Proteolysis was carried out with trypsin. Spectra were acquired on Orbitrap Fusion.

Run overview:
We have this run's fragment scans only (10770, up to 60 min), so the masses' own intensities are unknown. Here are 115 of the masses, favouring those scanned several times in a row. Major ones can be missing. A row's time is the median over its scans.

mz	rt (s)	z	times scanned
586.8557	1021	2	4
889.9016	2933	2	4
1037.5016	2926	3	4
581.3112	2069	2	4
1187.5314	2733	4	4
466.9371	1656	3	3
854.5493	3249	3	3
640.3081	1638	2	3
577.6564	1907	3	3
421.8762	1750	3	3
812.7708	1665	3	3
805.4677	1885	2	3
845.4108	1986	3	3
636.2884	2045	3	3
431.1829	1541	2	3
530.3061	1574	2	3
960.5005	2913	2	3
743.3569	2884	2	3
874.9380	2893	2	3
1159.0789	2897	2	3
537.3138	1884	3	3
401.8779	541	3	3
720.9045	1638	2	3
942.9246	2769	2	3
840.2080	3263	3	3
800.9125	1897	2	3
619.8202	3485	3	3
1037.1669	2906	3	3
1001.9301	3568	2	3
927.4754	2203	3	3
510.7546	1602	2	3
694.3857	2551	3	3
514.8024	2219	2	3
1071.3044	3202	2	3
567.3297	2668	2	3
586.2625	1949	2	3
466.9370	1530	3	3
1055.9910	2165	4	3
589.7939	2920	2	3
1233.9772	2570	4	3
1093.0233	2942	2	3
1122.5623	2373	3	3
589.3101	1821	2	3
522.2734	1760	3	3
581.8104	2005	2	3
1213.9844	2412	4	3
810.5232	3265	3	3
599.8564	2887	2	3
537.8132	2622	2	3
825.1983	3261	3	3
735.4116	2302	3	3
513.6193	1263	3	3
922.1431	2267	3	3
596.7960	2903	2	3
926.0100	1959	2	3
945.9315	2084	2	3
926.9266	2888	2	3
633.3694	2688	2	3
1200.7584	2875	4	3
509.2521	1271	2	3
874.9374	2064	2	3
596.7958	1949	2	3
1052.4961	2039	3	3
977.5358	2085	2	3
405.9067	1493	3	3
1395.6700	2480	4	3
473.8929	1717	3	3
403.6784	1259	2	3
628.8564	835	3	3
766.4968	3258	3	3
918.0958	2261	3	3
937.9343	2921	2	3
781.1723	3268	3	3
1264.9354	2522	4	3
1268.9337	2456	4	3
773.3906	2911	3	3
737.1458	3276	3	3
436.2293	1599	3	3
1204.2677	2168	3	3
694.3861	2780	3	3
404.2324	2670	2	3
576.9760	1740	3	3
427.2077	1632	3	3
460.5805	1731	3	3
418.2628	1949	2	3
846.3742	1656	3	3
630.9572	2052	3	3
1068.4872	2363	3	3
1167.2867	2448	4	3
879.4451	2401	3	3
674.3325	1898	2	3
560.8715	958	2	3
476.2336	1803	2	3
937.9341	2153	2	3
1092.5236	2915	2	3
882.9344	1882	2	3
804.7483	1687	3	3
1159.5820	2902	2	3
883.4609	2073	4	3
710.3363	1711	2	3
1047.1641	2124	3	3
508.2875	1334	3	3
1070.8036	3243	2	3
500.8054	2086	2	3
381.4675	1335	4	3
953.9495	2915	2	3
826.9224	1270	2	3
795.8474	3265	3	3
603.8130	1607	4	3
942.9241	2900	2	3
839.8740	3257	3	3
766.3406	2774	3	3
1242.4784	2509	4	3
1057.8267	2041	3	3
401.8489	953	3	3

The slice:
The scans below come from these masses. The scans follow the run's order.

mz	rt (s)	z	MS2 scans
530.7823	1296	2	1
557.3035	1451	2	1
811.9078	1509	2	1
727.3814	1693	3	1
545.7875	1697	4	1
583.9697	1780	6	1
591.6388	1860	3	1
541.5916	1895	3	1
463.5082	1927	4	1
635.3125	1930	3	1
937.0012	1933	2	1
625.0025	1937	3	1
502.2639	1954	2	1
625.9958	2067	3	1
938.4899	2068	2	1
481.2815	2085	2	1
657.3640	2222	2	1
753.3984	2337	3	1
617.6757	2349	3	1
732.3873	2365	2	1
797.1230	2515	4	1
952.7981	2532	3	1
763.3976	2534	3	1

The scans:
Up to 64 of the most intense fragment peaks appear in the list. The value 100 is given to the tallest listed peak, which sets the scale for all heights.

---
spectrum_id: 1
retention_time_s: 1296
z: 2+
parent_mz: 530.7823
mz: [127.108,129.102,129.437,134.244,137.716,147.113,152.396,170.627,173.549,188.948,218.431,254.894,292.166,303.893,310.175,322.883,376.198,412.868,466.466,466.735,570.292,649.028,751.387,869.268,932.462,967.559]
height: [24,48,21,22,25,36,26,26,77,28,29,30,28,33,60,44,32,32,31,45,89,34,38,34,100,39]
Likeliest peptide: KPQHPYYK
Certainty: confident
Fragment ions: y1 = 147.113 | y2 = 310.175 | y4 = 570.292 | y7 = 932.462 | y7 2+ = 466.735 | b6 = 751.387 | b6 2+ = 376.198 | y1-H2O = 129.102 | y2-H2O = 292.166

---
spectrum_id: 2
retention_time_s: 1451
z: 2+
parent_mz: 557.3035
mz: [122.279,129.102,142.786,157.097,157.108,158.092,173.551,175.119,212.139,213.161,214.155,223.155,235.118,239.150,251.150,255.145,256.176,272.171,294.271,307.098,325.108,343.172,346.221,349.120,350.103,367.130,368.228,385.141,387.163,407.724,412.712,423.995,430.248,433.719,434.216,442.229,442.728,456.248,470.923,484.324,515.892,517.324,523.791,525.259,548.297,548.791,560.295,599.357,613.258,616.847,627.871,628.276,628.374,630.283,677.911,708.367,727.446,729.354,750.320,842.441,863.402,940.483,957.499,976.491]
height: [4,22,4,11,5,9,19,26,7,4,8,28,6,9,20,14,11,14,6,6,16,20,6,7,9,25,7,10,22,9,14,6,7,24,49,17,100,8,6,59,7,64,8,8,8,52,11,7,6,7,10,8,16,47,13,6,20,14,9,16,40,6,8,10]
Likeliest peptide: RDDKDVLPR
Certainty: confident
Fragment ions: y1 = 175.119 | y2 = 272.171 | y4 = 484.324 | y5 = 599.357 | y6 = 727.446 | y8 = 957.499 | b3 = 387.163 | b5 = 630.283 | b6 = 729.354 | b7 = 842.441 | y1-H2O = 157.108 | y1-NH3 = 158.092 | y2-NH3 = 255.145 | y3-NH3 = 368.228 | b5-NH3 = 613.258 | prec-H2O 2+ = 548.297 | prec-NH3 2+ = 548.791

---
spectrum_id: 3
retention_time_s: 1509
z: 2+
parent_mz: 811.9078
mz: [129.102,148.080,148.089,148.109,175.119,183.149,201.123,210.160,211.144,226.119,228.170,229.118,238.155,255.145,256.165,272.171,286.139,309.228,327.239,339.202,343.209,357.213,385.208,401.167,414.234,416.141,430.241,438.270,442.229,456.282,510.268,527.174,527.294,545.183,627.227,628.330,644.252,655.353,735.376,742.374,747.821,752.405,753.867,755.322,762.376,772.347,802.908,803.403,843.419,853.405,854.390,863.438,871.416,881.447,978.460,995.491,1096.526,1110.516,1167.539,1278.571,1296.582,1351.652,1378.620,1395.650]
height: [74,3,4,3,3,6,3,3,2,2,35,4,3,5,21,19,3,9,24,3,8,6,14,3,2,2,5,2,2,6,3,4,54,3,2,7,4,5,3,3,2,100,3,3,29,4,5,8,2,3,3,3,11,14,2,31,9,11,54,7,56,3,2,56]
Likeliest peptide: VKVEGDNEPQPSAPR
Certainty: confident
Fragment ions: y1 = 175.119 | y2 = 272.171 | y3 = 343.209 | y4 = 430.241 | y5 = 527.294 | y6 = 655.353 | y7 = 752.405 | y8 = 881.447 | y9 = 995.491 | y10 = 1110.516 | y11 = 1167.539 | y12 = 1296.582 | y13 = 1395.650 | y14 2+ = 762.376 | b2 = 228.170 | b3 = 327.239 | b4 = 456.282 | b6 = 628.330 | b7 = 742.374 | b8 = 871.416 | b10 = 1096.526 | b13 = 1351.652 | y2-NH3 = 255.145 | y5-NH3 = 510.268 | y7-NH3 = 735.376 | y8-H2O = 863.438 | y9-NH3 = 978.460 | y12-H2O = 1278.571 | y13-NH3 = 1378.620 | y14-NH3 2+ = 753.867 | b2-H2O = 210.160 | b2-NH3 = 211.144 | b3-H2O = 309.228 | b4-H2O = 438.270 | b8-H2O = 853.405 | b8-NH3 = 854.390 | a8 = 843.419 | prec-H2O 2+ = 802.908 | prec-NH3 2+ = 803.403 | VE-CO internal = 201.123 | PQ internal = 226.119 | VE internal = 229.118 | VEG internal = 286.139 | KVE-H2O internal = 339.202 | KVE internal = 357.213 | VEGD internal = 401.167 | KVEG internal = 414.234 | EGDN internal = 416.141

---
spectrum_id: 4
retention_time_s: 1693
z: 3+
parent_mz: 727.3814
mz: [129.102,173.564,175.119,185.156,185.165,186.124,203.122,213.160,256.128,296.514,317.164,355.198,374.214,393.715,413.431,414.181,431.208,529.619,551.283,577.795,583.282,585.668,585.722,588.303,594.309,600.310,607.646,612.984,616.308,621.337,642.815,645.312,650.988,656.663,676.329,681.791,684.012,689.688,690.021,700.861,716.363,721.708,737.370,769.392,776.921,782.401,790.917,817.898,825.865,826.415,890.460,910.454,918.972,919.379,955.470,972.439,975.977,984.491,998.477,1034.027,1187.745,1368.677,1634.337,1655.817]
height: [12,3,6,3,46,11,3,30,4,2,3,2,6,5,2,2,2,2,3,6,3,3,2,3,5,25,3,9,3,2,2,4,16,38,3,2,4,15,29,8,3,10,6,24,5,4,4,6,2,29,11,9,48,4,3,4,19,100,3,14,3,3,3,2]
Likeliest peptide: IVMGKNHVFRFNHPEQAR
Certainty: confident
Fragment ions: y1 = 175.119 | y3 = 374.214 | y5 = 600.310 | y6 = 737.370 | y8 = 998.477 | y9 2+ = 577.795 | y11 2+ = 700.861 | y12 2+ = 769.392 | y13 2+ = 826.415 | y14 2+ = 890.460 | y15 2+ = 918.972 | y15 3+ = 612.984 | y16 2+ = 984.491 | y16 3+ = 656.663 | y17 2+ = 1034.027 | y17 3+ = 689.688 | b2 = 213.160 | b13 2+ = 790.917 | y5-NH3 = 583.282 | y10-NH3 2+ = 642.815 | y13-NH3 2+ = 817.898 | y15-NH3 2+ = 910.454 | y16-NH3 2+ = 975.977 | b13-NH3 2+ = 782.401 | a2 = 185.165 | prec-NH3 3+ = 721.708 | GK internal = 186.124 | MGK internal = 317.164 | MGKN internal = 431.208 | y17 3+ M+1 = 690.021

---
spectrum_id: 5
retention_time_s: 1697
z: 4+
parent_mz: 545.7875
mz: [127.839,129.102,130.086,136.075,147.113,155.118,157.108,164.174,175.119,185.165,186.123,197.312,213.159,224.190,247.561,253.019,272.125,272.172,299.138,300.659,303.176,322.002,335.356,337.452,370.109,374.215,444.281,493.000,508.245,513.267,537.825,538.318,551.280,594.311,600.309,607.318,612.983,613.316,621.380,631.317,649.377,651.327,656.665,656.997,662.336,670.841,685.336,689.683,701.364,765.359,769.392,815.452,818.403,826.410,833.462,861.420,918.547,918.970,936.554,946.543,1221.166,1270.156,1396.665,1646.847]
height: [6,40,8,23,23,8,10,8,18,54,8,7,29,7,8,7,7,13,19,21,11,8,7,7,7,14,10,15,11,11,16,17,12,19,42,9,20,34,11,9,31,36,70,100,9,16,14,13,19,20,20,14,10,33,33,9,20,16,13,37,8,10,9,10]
Same neutral mass as scan 4, at another charge and at about the same time. The peaks in common include that scan's y3, y5, y12 2+, y13 2+, y15 2+, y15 3+, y16 3+ and y17 3+.
Likeliest peptide: IVMGKNHVFRFNHPEQAR
Certainty: confident
Fragment ions: y1 = 175.119 | y3 = 374.215 | y5 = 600.309 | y5 2+ = 300.659 | y10 2+ = 651.327 | y12 2+ = 769.392 | y12 3+ = 513.267 | y13 2+ = 826.410 | y13 3+ = 551.280 | y15 2+ = 918.970 | y15 3+ = 612.983 | y16 3+ = 656.665 | y17 3+ = 689.683 | b2 = 213.159 | y1-H2O = 157.108 | a2 = 185.165 | y15 3+ M+1 = 613.316 | y16 3+ M+1 = 656.997

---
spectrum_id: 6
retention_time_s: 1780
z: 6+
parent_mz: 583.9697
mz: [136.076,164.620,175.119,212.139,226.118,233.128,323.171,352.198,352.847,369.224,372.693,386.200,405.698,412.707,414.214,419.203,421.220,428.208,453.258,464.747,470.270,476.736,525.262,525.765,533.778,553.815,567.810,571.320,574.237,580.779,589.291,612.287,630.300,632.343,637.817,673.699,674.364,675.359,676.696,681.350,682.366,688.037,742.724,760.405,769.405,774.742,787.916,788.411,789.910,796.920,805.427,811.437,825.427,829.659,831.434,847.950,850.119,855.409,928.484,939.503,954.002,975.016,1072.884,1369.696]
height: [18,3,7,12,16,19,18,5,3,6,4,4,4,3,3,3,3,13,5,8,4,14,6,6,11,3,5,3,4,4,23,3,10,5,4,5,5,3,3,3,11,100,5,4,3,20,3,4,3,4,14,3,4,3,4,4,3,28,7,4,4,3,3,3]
Likeliest peptide: KHNSYPQPPQPYPAQRPPGPR(me)YPPYTTPPR
Certainty: likely
Fragment ions: y1 = 175.119 | y3 = 369.224 | y4 = 470.270 | y5 = 571.320 | y7 = 831.434 | y8 = 928.484 | y8 2+ = 464.747 | y14 2+ = 805.427 | y18 3+ = 688.037 | y20 3+ = 774.742 | b5 = 630.300 | b7 = 855.409 | b7 2+ = 428.208 | b8 2+ = 476.736 | b9 2+ = 525.262 | b10 2+ = 589.291 | b11 2+ = 637.817 | y3-NH3 = 352.198 | y14-NH3 2+ = 796.920 | b5-H2O = 612.287 | b7-H2O 2+ = 419.203 | b10-NH3 2+ = 580.779 | PQ internal = 226.118 | PQP internal = 323.171 | PAQR internal = 453.258 | PPGPR(me)Y internal = 682.366 | PR(me)YPPY internal = 788.411 | imm. Y = 136.076 | b9 2+ M+1 = 525.765

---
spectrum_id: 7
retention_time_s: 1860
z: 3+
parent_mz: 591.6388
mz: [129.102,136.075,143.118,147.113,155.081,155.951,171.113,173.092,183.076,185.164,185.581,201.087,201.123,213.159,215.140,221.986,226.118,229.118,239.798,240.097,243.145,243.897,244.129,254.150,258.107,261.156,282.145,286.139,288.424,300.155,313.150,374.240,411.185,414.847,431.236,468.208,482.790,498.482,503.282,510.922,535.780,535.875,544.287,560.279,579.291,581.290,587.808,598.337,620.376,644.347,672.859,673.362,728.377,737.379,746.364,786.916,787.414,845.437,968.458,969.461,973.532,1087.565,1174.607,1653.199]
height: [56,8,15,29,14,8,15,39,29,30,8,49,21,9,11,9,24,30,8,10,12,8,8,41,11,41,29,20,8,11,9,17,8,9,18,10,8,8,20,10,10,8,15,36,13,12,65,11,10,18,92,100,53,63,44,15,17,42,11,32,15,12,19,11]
Likeliest peptide: EAVEGLSNKVNEELNK
Certainty: confident
Fragment ions: y1 = 147.113 | y2 = 261.156 | y3 = 374.240 | y4 = 503.282 | y6 = 746.364 | y7 = 845.437 | y8 = 973.532 | y9 = 1087.565 | y9 2+ = 544.287 | y10 = 1174.607 | y10 2+ = 587.808 | y11 2+ = 644.347 | y12 2+ = 672.859 | y13 2+ = 737.379 | y14 2+ = 786.916 | b2 = 201.087 | b3 = 300.155 | y1-H2O = 129.102 | y2-H2O = 243.145 | y2-NH3 = 244.129 | y9-NH3 2+ = 535.780 | y10-NH3 2+ = 579.291 | y13-H2O 2+ = 728.377 | b2-H2O = 183.076 | b3-H2O = 282.145 | b4-H2O = 411.185 | b5-H2O = 468.208 | b6-H2O = 581.290 | a2 = 173.092 | AV-CO internal = 143.118 | AV internal = 171.113 | LS internal = 201.123 | VE internal = 229.118 | VEG internal = 286.139 | y12 2+ M+1 = 673.362 | y14 2+ M+1 = 787.414

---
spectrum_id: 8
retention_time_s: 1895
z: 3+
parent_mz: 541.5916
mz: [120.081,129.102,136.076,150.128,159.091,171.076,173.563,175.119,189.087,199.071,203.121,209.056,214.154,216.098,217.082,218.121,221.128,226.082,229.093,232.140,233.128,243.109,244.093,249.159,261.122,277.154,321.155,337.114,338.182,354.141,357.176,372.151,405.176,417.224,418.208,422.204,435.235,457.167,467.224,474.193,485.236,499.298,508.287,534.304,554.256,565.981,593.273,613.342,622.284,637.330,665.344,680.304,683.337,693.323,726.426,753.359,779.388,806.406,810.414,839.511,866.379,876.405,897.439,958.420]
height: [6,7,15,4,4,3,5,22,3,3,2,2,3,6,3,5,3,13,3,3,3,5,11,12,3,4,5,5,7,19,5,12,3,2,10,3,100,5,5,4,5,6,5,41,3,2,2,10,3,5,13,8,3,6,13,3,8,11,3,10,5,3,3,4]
Likeliest peptide: ENQISGTNNMVPYR
Certainty: confident
Fragment ions: y1 = 175.119 | y2 = 338.182 | y3 = 435.235 | y3 2+ = 218.121 | y4 = 534.304 | y5 = 665.344 | y6 = 779.388 | b2 = 244.093 | b3 = 372.151 | b4 = 485.236 | b9 = 958.420 | y2-NH3 = 321.155 | y3-H2O = 417.224 | y3-NH3 = 418.208 | y7-NH3 = 876.405 | b2-H2O = 226.082 | b3-H2O = 354.141 | b4-H2O = 467.224 | b5-H2O = 554.256 | a2 = 216.098 | NN internal = 229.093 | PY-CO internal = 233.128 | NQ internal = 243.109 | PY internal = 261.122 | imm. Y = 136.076

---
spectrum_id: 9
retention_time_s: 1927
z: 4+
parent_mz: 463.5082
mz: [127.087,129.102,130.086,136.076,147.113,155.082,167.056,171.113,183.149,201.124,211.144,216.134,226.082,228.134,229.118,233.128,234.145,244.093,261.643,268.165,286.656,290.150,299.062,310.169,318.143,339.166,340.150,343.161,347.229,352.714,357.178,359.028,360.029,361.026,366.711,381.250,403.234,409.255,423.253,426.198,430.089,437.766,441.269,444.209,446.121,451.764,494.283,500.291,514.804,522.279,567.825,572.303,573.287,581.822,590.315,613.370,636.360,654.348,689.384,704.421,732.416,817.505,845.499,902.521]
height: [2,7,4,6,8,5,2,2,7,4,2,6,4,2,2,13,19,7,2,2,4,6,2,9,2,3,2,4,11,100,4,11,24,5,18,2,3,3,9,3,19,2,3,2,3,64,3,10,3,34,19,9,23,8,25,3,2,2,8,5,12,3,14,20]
Likeliest peptide: VREHPILGPYVQDLSK
Certainty: confident
Fragment ions: y1 = 147.113 | y2 = 234.145 | y3 = 347.229 | y5 = 590.315 | y6 = 689.384 | b4 = 522.279 | b4 2+ = 261.643 | b5 2+ = 310.169 | b6 = 732.416 | b6 2+ = 366.711 | b7 = 845.499 | b7 2+ = 423.253 | b8 = 902.521 | b8 2+ = 451.764 | b9 2+ = 500.291 | b10 2+ = 581.822 | y1-H2O = 129.102 | y1-NH3 = 130.086 | y2-H2O = 216.134 | y5-H2O = 572.303 | y5-NH3 = 573.287 | y5-H2O 2+ = 286.656 | a4 = 494.283 | a6 = 704.421 | a7 = 817.505 | GP-CO internal = 127.087 | GP internal = 155.082 | LG internal = 171.113 | PI-CO internal = 183.149 | LS internal = 201.124 | PI internal = 211.144 | VQ internal = 228.134 | DL internal = 229.118 | QD internal = 244.093 | LGP internal = 268.165 | GPY internal = 318.143 | VQD internal = 343.161 | QDL internal = 357.178 | PILG internal = 381.250 | QDLS internal = 444.209 | imm. Y = 136.076

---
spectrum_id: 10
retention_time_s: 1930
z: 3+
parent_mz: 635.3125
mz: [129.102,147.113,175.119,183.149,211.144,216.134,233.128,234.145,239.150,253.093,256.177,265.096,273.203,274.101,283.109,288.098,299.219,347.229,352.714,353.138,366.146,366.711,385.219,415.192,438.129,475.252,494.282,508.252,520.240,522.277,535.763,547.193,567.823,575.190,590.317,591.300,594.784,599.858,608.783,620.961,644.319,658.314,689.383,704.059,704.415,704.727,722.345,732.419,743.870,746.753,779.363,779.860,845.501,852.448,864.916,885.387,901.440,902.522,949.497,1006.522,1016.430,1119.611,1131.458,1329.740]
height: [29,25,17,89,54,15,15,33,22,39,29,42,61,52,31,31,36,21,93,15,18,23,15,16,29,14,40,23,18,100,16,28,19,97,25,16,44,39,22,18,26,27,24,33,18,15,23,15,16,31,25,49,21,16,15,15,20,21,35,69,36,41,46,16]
Against scan 9, this peptide measures about 52.91 Da heavier. The peaks in common include scan 9's y1, y2, y3, y5 and y6. Moved by the same mass, divided by the ion's charge: scan 9's b4 to 575.190, b4 2+ to 288.098.
Likeliest peptide: VREHPILGPYVQDLSK and an iron(III) ion in place of three protons (+52.911 Da), position not fixed by the fragments
Certainty: probable
Fragment ions: y1 = 147.113 | y2 = 234.145 | y3 = 347.229 | y5 = 590.317 | y6 = 689.383 | y7 = 852.448 | y8 = 949.497 | y8 2+ = 475.252 | y9 = 1006.522 | y10 = 1119.611 | y12 = 1329.740 | b2 = 256.177 | b3 = 438.129 | b4 = 575.190 | b4 2+ = 288.098 | b13 2+ = 779.363 | y1-H2O = 129.102 | y2-H2O = 216.134 | b2-NH3 = 239.150 | a4 = 547.193

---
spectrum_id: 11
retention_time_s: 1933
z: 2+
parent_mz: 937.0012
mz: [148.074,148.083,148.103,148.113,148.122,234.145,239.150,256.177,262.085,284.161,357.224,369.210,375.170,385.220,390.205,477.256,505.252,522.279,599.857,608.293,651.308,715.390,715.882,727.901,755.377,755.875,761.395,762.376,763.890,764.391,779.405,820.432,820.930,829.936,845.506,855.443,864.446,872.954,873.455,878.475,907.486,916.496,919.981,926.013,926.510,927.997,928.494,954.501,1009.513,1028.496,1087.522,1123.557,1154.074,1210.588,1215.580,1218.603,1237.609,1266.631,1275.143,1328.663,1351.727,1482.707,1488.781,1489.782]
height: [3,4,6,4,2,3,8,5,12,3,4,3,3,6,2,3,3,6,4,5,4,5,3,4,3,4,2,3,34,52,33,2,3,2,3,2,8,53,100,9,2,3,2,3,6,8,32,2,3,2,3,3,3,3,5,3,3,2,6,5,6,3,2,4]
Likeliest peptide: VREHPILGPYVQDLSK plus a sodium ion in place of a proton (+21.982 Da), site not determined
Certainty: possible
Fragment ions: y2 = 234.145 | y9 = 1028.496 | y12 = 1351.727 | y13 = 1488.781 | b2 = 256.177 | b3 = 385.220 | b4 = 522.279 | b7 = 845.506 | b13 2+ = 763.890 | b14 2+ = 820.432 | b2-NH3 = 239.150 | b4-NH3 = 505.252 | b6-NH3 = 715.390 | b13-NH3 2+ = 755.377 | a3 = 357.224 | prec-H2O 2+ = 927.997 | prec-NH3 2+ = 928.494 | b13-NH3 2+ M+1 = 755.875 | b13 2+ M+1 = 764.391 | b14 2+ M+1 = 820.930

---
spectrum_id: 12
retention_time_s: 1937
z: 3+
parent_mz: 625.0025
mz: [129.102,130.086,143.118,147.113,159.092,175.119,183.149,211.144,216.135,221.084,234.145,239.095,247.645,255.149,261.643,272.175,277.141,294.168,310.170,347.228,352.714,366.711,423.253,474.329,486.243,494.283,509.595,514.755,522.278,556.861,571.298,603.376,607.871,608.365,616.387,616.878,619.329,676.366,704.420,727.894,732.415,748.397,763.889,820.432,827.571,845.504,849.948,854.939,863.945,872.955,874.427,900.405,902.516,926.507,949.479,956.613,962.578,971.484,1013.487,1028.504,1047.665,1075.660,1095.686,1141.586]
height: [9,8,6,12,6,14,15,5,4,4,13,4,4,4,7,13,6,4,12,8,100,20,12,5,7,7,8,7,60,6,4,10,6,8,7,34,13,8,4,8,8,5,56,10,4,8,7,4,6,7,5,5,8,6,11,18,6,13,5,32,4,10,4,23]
Compared with scan 9, the neutral mass is about 21.98 Da heavier. The peaks in common include scan 9's b6, b6 2+, b7, b7 2+, b8, y1, y2 and y3.
Likeliest peptide: VREHPILGPYVQDLSK with a sodium ion in place of a proton (+21.982 Da) (unlocalised)
Certainty: probable
Fragment ions: y1 = 147.113 | y2 = 234.145 | y3 = 347.228 | y7 = 874.427 | y8 = 971.484 | y8 2+ = 486.243 | y9 = 1028.504 | y9 2+ = 514.755 | y10 = 1141.586 | y10 2+ = 571.298 | y12 2+ = 676.366 | b4 = 522.278 | b4 2+ = 261.643 | b5 = 619.329 | b5 2+ = 310.170 | b6 = 732.415 | b6 2+ = 366.711 | b7 = 845.504 | b7 2+ = 423.253 | b8 = 902.516 | b13 2+ = 763.889 | b14 2+ = 820.432 | b15 2+ = 863.945 | y1-H2O = 129.102 | y1-NH3 = 130.086 | y2-H2O = 216.135 | b15-H2O 2+ = 854.939 | a4 = 494.283 | a6 = 704.420 | PI-CO internal = 183.149 | PI internal = 211.144

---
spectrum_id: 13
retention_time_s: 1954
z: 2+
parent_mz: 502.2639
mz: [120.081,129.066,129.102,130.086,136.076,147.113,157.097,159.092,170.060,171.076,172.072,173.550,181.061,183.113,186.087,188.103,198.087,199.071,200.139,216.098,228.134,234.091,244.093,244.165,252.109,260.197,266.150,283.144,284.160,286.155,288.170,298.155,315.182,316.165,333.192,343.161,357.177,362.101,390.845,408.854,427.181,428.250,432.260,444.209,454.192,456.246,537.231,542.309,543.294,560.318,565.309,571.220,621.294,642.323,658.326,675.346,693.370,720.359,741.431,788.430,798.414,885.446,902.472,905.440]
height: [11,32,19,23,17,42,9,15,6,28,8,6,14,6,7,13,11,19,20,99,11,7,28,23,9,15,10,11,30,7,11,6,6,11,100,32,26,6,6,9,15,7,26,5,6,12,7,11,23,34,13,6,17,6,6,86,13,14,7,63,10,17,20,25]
Likeliest peptide: TNIDQVWK
Certainty: confident
Fragment ions: y1 = 147.113 | y2 = 333.192 | y3 = 432.260 | y4 = 560.318 | y5 = 675.346 | y6 = 788.430 | y7 = 902.472 | b2 = 216.098 | b4 = 444.209 | y1-H2O = 129.102 | y1-NH3 = 130.086 | y2-H2O = 315.182 | y2-NH3 = 316.165 | y4-H2O = 542.309 | y4-NH3 = 543.294 | y7-NH3 = 885.446 | b2-H2O = 198.087 | b2-NH3 = 199.071 | b4-NH3 = 427.181 | a2 = 188.103 | NI-CO internal = 200.139 | NI internal = 228.134 | DQ internal = 244.093 | VW internal = 286.155 | NID internal = 343.161 | IDQ internal = 357.177 | IDQV internal = 456.246 | imm. W = 159.092

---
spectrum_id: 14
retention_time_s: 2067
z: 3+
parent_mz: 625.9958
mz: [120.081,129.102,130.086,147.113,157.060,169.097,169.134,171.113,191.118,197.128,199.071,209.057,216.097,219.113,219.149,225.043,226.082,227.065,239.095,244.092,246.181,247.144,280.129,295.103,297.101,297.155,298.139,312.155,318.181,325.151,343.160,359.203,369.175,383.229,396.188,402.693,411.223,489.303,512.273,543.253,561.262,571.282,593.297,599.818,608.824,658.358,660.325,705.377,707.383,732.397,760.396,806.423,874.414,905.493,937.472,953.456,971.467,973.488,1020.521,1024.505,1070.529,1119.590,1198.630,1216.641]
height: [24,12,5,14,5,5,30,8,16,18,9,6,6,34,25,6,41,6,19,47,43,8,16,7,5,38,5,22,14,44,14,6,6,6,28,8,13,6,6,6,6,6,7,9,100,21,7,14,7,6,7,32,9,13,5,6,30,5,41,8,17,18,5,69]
Likeliest peptide: ENVAFVPVDVTSEKDVK
Certainty: confident
Fragment ions: y1 = 147.113 | y2 = 246.181 | y4 = 489.303 | y6 = 705.377 | y7 = 806.423 | y8 = 905.493 | y9 = 1020.521 | y10 = 1119.590 | y11 = 1216.641 | y11 2+ = 608.824 | y12 2+ = 658.358 | b2 = 244.092 | b3 = 343.160 | b5 = 561.262 | y1-H2O = 129.102 | y1-NH3 = 130.086 | y11-H2O = 1198.630 | y11-H2O 2+ = 599.818 | b2-H2O = 226.082 | b2-NH3 = 227.065 | b3-H2O = 325.151 | b4-H2O = 396.188 | b5-H2O = 543.253 | a2 = 216.097 | VP-CO internal = 169.134 | VA internal = 171.113 | AF-CO internal = 191.118 | VP internal = 197.128 | AF internal = 219.113 | FV-CO internal = 219.149 | FV internal = 247.144 | PVD internal = 312.155 | VAF internal = 318.181 | VPVD internal = 411.223 | PVDVT internal = 512.273 | imm. F = 120.081

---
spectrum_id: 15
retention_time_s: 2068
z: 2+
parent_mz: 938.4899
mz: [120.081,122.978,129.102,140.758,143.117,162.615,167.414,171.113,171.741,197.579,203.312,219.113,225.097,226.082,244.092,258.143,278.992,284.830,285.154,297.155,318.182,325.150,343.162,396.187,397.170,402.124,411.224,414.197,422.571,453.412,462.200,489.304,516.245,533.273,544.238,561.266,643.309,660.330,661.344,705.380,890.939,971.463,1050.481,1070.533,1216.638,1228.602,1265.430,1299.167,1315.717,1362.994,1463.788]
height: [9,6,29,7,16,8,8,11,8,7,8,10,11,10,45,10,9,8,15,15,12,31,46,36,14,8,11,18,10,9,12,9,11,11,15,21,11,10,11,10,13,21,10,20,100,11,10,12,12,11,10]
The same neutral mass as scan 14, at another charge and at about the same time. The peaks in common include scan 14's b2, b3, b5, y4, y6 and y11.
Likeliest peptide: ENVAFVPVDVTSEKDVK
Certainty: confident
Fragment ions: y4 = 489.304 | y6 = 705.380 | y11 = 1216.638 | y12 = 1315.717 | b2 = 244.092 | b3 = 343.162 | b4 = 414.197 | b5 = 561.266 | b6 = 660.330 | b10 = 1070.533 | y1-H2O = 129.102 | b2-H2O = 226.082 | b3-H2O = 325.150 | b4-H2O = 396.187 | b4-NH3 = 397.170 | b5-NH3 = 544.238 | b6-NH3 = 643.309 | a5 = 533.273 | VA-CO internal = 143.117 | VA internal = 171.113 | AF internal = 219.113 | EK internal = 258.143 | NVA internal = 285.154 | VAF internal = 318.182 | VPVD internal = 411.224 | imm. F = 120.081

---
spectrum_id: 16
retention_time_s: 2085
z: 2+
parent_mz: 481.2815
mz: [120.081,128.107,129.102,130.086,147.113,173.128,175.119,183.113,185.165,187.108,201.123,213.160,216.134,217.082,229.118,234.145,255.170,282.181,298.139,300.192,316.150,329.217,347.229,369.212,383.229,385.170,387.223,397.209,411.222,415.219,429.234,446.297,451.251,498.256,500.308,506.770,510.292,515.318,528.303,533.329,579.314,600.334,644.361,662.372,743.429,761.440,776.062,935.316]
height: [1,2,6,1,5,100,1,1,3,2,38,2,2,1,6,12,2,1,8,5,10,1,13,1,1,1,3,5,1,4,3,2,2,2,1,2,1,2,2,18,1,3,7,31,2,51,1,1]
Likeliest peptide: SLVESVLSK
Certainty: confident
Fragment ions: y1 = 147.113 | y2 = 234.145 | y3 = 347.229 | y4 = 446.297 | y5 = 533.329 | y6 = 662.372 | y7 = 761.440 | b2 = 201.123 | b3 = 300.192 | b4 = 429.234 | y1-H2O = 129.102 | y1-NH3 = 130.086 | y2-H2O = 216.134 | y3-H2O = 329.217 | y5-H2O = 515.318 | y6-H2O = 644.361 | y7-H2O = 743.429 | b2-H2O = 183.113 | b3-H2O = 282.181 | b4-H2O = 411.222 | b5-H2O = 498.256 | a2 = 173.128 | LV-CO internal = 185.165 | SV internal = 187.108 | LV internal = 213.160 | ES internal = 217.082 | VE internal = 229.118 | VES-H2O internal = 298.139 | VES internal = 316.150 | SVLS internal = 387.223 | VESV internal = 415.219

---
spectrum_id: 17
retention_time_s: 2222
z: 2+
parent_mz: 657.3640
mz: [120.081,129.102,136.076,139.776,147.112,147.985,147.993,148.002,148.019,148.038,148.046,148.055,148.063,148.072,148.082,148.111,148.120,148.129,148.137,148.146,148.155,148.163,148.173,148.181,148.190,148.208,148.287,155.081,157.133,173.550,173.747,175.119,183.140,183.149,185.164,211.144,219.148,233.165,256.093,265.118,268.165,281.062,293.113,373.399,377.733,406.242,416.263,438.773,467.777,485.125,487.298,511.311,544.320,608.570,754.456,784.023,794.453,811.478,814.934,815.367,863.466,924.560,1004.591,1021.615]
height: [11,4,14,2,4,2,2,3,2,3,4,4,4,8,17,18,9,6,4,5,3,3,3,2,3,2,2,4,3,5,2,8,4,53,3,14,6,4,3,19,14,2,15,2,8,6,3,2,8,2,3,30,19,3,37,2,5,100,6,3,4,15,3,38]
Likeliest peptide: YEPIGPLGAQLR
Certainty: confident
Fragment ions: y1 = 175.119 | y3 = 416.263 | y4 = 487.298 | y5 = 544.320 | y7 = 754.456 | y7 2+ = 377.733 | y8 = 811.478 | y8 2+ = 406.242 | y9 = 924.560 | y10 = 1021.615 | y10 2+ = 511.311 | b2 = 293.113 | y8-NH3 = 794.453 | y10-NH3 = 1004.591 | a2 = 265.118 | GP internal = 155.081 | PI-CO internal = 183.149 | PI internal = 211.144 | PIG internal = 268.165 | imm. Y = 136.076

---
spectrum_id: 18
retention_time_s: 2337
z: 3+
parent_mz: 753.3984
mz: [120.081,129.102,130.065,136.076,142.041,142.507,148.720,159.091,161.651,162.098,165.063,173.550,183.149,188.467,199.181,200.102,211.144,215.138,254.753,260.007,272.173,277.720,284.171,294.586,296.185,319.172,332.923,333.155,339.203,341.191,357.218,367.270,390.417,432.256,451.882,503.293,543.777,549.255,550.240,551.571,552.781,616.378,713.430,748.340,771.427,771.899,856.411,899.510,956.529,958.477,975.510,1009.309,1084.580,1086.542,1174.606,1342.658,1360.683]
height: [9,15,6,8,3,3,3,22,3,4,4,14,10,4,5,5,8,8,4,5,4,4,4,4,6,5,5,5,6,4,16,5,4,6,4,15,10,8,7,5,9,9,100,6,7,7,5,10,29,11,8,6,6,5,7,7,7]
Likeliest peptide: QGFPHPTPIQAQGWPIALSGR
Certainty: confident
Fragment ions: y3 = 319.172 | y4 = 432.256 | y5 = 503.293 | y6 = 616.378 | y7 = 713.430 | y7 2+ = 357.218 | y8 = 899.510 | y9 = 956.529 | y10 = 1084.580 | b3 = 333.155 | b9 = 975.510 | b11 = 1174.606 | b5-H2O = 549.255 | b5-NH3 = 550.240 | b7-NH3 = 748.340 | b9-NH3 = 958.477 | b10-NH3 = 1086.542 | b10-NH3 2+ = 543.777 | b13-NH3 = 1342.658 | PI-CO internal = 183.149 | QA internal = 200.102 | PI internal = 211.144 | PIQ internal = 339.203 | imm. F = 120.081 | imm. W = 159.091

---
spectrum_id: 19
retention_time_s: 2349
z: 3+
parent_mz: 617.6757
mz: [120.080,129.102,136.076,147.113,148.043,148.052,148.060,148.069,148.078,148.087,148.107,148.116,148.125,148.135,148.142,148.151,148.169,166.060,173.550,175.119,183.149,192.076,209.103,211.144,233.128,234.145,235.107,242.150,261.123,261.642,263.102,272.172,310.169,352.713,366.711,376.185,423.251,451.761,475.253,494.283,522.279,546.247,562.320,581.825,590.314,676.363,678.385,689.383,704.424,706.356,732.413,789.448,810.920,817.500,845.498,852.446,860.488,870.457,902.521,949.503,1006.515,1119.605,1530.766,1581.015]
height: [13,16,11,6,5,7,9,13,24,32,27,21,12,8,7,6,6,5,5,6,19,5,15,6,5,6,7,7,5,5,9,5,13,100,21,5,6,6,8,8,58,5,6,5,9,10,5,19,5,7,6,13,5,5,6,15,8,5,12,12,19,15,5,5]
Same neutral mass as scan 9, in a different charge state, but 7 min later. Recurring here: scan 9's b7 2+, b8, b8 2+, b10 2+, y1, y2, y5 and y6.
Likeliest peptide: VREHPILGPYVQDLSK
Certainty: confident
Fragment ions: y1 = 147.113 | y2 = 234.145 | y5 = 590.314 | y6 = 689.383 | y7 = 852.446 | y8 = 949.503 | y8 2+ = 475.253 | y9 = 1006.515 | y10 = 1119.605 | b4 = 522.279 | b4 2+ = 261.642 | b5 2+ = 310.169 | b6 = 732.413 | b6 2+ = 366.711 | b7 = 845.498 | b7 2+ = 423.251 | b8 = 902.521 | b8 2+ = 451.761 | b10 2+ = 581.825 | y1-H2O = 129.102 | b2-NH3 2+ = 120.080 | a4 = 494.283 | a6 = 704.424 | a7 = 817.500 | imm. Y = 136.076
Probable second peptide in the scan: DFLAGGISAAVSK, charge 2, m/z 618.33; its peaks: b2 = 263.102 | b3 = 376.185 | y6 = 562.320 | y9 = 789.448 | y10 = 860.488

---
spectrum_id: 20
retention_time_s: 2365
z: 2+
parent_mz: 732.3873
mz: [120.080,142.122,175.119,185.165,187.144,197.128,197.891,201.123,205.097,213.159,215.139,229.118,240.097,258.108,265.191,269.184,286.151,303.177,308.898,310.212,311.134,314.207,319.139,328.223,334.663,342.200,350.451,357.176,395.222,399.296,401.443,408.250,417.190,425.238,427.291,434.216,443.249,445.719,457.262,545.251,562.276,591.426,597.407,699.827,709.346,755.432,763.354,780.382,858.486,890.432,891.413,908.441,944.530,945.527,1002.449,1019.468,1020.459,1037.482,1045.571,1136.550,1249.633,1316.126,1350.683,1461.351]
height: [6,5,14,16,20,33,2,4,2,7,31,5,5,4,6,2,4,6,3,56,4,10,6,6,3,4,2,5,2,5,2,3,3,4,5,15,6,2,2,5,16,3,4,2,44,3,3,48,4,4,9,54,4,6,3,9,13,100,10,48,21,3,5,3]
Likeliest peptide: ITLVEQAFQMQR
Certainty: confident
Fragment ions: y1 = 175.119 | y2 = 303.177 | y3 = 434.216 | y4 = 562.276 | y5 = 709.346 | y6 = 780.382 | y7 = 908.441 | y8 = 1037.482 | y9 = 1136.550 | y10 = 1249.633 | y11 = 1350.683 | b2 = 215.139 | b3 = 328.223 | b4 = 427.291 | b7 = 755.432 | y2-NH3 = 286.151 | y3-NH3 = 417.190 | y4-NH3 = 545.251 | y6-NH3 = 763.354 | y7-NH3 = 891.413 | y8-H2O = 1019.468 | y8-NH3 = 1020.459 | b2-H2O = 197.128 | b3-H2O = 310.212 | a2 = 187.144 | a4 = 399.296 | LV-CO internal = 185.165 | VE-CO internal = 201.123 | LV internal = 213.159 | VE internal = 229.118 | EQ-H2O internal = 240.097 | EQ internal = 258.108 | TLV internal = 314.207 | LVE internal = 342.200 | VEQ internal = 357.176 | TLVE internal = 443.249 | imm. F = 120.080

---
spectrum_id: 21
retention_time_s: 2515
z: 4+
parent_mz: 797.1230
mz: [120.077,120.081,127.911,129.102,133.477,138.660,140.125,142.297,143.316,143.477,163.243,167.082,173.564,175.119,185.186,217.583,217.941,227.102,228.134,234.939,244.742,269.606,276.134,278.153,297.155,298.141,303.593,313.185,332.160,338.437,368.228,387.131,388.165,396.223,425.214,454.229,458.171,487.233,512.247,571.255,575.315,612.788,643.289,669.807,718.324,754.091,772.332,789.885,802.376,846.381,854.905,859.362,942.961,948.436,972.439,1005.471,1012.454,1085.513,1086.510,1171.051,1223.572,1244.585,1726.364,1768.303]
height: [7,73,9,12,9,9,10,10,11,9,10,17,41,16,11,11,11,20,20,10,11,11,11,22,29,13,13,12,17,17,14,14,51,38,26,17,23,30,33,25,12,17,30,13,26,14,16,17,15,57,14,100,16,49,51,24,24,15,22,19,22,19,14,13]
Likeliest peptide: C(cam)PEALFQPSFLGMEANGIHETTYNSIMK
Certainty: probable
Fragment ions: y2 = 278.153 | y9 = 1086.510 | y10 = 1223.572 | y14 2+ = 789.885 | y17 2+ = 948.436 | b3 = 387.131 | b4 = 458.171 | b5 = 571.255 | b6 = 718.324 | b7 = 846.381 | y1-H2O = 129.102 | b9-H2O = 1012.454 | PEA internal = 298.141 | PSF internal = 332.160 | imm. F = 120.081

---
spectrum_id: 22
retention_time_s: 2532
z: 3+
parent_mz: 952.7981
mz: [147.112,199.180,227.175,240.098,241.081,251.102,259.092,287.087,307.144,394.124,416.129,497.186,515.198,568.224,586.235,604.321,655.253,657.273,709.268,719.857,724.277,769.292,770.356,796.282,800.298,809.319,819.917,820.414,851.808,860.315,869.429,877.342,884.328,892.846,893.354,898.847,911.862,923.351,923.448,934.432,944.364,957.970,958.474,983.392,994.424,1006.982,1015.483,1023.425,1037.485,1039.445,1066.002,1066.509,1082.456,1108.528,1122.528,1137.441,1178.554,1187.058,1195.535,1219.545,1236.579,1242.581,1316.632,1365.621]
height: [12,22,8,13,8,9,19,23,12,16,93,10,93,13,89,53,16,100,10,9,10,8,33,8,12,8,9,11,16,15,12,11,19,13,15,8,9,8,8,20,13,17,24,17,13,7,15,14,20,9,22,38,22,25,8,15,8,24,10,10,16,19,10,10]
Likeliest peptide: LLEQNQTDFESISEFISRDPAFNR
Certainty: probable
Fragment ions: y5 = 604.321 | y12 2+ = 719.857 | y14 2+ = 819.917 | y16 2+ = 957.970 | y17 2+ = 1015.483 | y18 2+ = 1066.002 | y20 2+ = 1187.058 | b2 = 227.175 | y20-NH3 2+ = 1178.554 | y21-NH3 2+ = 1242.581 | a2 = 199.180 | y14 2+ M+1 = 820.414 | y16 2+ M+1 = 958.474 | y18 2+ M+1 = 1066.509

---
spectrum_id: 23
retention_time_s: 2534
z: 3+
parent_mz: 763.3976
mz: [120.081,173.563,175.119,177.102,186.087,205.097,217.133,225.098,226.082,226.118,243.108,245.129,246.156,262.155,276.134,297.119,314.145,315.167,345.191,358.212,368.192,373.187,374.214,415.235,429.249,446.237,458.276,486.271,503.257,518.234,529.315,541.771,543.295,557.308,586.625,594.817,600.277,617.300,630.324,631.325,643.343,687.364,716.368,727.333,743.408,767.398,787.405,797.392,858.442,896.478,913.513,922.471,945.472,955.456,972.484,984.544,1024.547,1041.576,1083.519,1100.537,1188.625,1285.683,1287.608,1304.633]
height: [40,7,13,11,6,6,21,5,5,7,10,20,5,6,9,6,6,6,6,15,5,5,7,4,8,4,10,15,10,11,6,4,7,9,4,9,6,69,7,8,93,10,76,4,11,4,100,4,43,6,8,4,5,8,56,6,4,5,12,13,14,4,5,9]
Likeliest peptide: GAPFLANSLLGFQNAAVNEQAR
Certainty: confident
Fragment ions: y1 = 175.119 | y2 = 246.156 | y3 = 374.214 | y4 = 503.257 | y5 = 617.300 | y6 = 716.368 | y7 = 787.405 | y8 = 858.442 | y9 = 972.484 | y10 = 1100.537 | y12 = 1304.633 | b3 = 226.118 | b4 = 373.187 | b5 = 486.271 | b6 = 557.308 | b10 = 984.544 | b11 = 1041.576 | y5-NH3 = 600.277 | y9-NH3 = 955.456 | y10-NH3 = 1083.519 | y10-H2O 2+ = 541.771 | y12-NH3 = 1287.608 | b11-NH3 = 1024.547 | a4 = 345.191 | a5 = 458.276 | a6 = 529.315 | GF-CO internal = 177.102 | AN internal = 186.087 | GF internal = 205.097 | PF-CO internal = 217.133 | QN internal = 243.108 | PF internal = 245.129 | FQ internal = 276.134 | QNA internal = 314.145 | NSL internal = 315.167 | PFL internal = 358.212 | APFL internal = 429.249 | FLAN internal = 446.237 | PFLAN internal = 543.295 | PFLANS internal = 630.324 | imm. F = 120.081

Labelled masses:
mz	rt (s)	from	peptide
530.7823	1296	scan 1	KPQHPYYK
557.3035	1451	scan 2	RDDKDVLPR
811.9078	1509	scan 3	VKVEGDNEPQPSAPR
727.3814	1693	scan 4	IVMGKNHVFRFNHPEQAR
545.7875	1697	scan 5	IVMGKNHVFRFNHPEQAR
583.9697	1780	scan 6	KHNSYPQPPQPYPAQRPPGPR(me)YPPYTTPPR (uncertain)
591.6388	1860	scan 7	EAVEGLSNKVNEELNK
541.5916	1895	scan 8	ENQISGTNNMVPYR
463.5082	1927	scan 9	VREHPILGPYVQDLSK
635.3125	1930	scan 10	VREHPILGPYVQDLSK + an iron(III) ion in place of three protons (+52.911 Da) (site open)
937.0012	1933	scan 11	VREHPILGPYVQDLSK with a sodium ion in place of a proton (+21.982 Da); the site is not settled (only a guess)
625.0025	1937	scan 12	VREHPILGPYVQDLSK, carrying a sodium ion in place of a proton (+21.982 Da) at an undetermined site
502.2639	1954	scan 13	TNIDQVWK
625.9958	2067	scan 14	ENVAFVPVDVTSEKDVK
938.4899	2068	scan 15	ENVAFVPVDVTSEKDVK
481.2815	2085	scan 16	SLVESVLSK
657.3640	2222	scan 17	YEPIGPLGAQLR
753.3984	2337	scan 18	QGFPHPTPIQAQGWPIALSGR
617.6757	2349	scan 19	VREHPILGPYVQDLSK
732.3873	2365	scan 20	ITLVEQAFQMQR
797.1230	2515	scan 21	C(cam)PEALFQPSFLGMEANGIHETTYNSIMK
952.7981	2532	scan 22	LLEQNQTDFESISEFISRDPAFNR
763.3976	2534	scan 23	GAPFLANSLLGFQNAAVNEQAR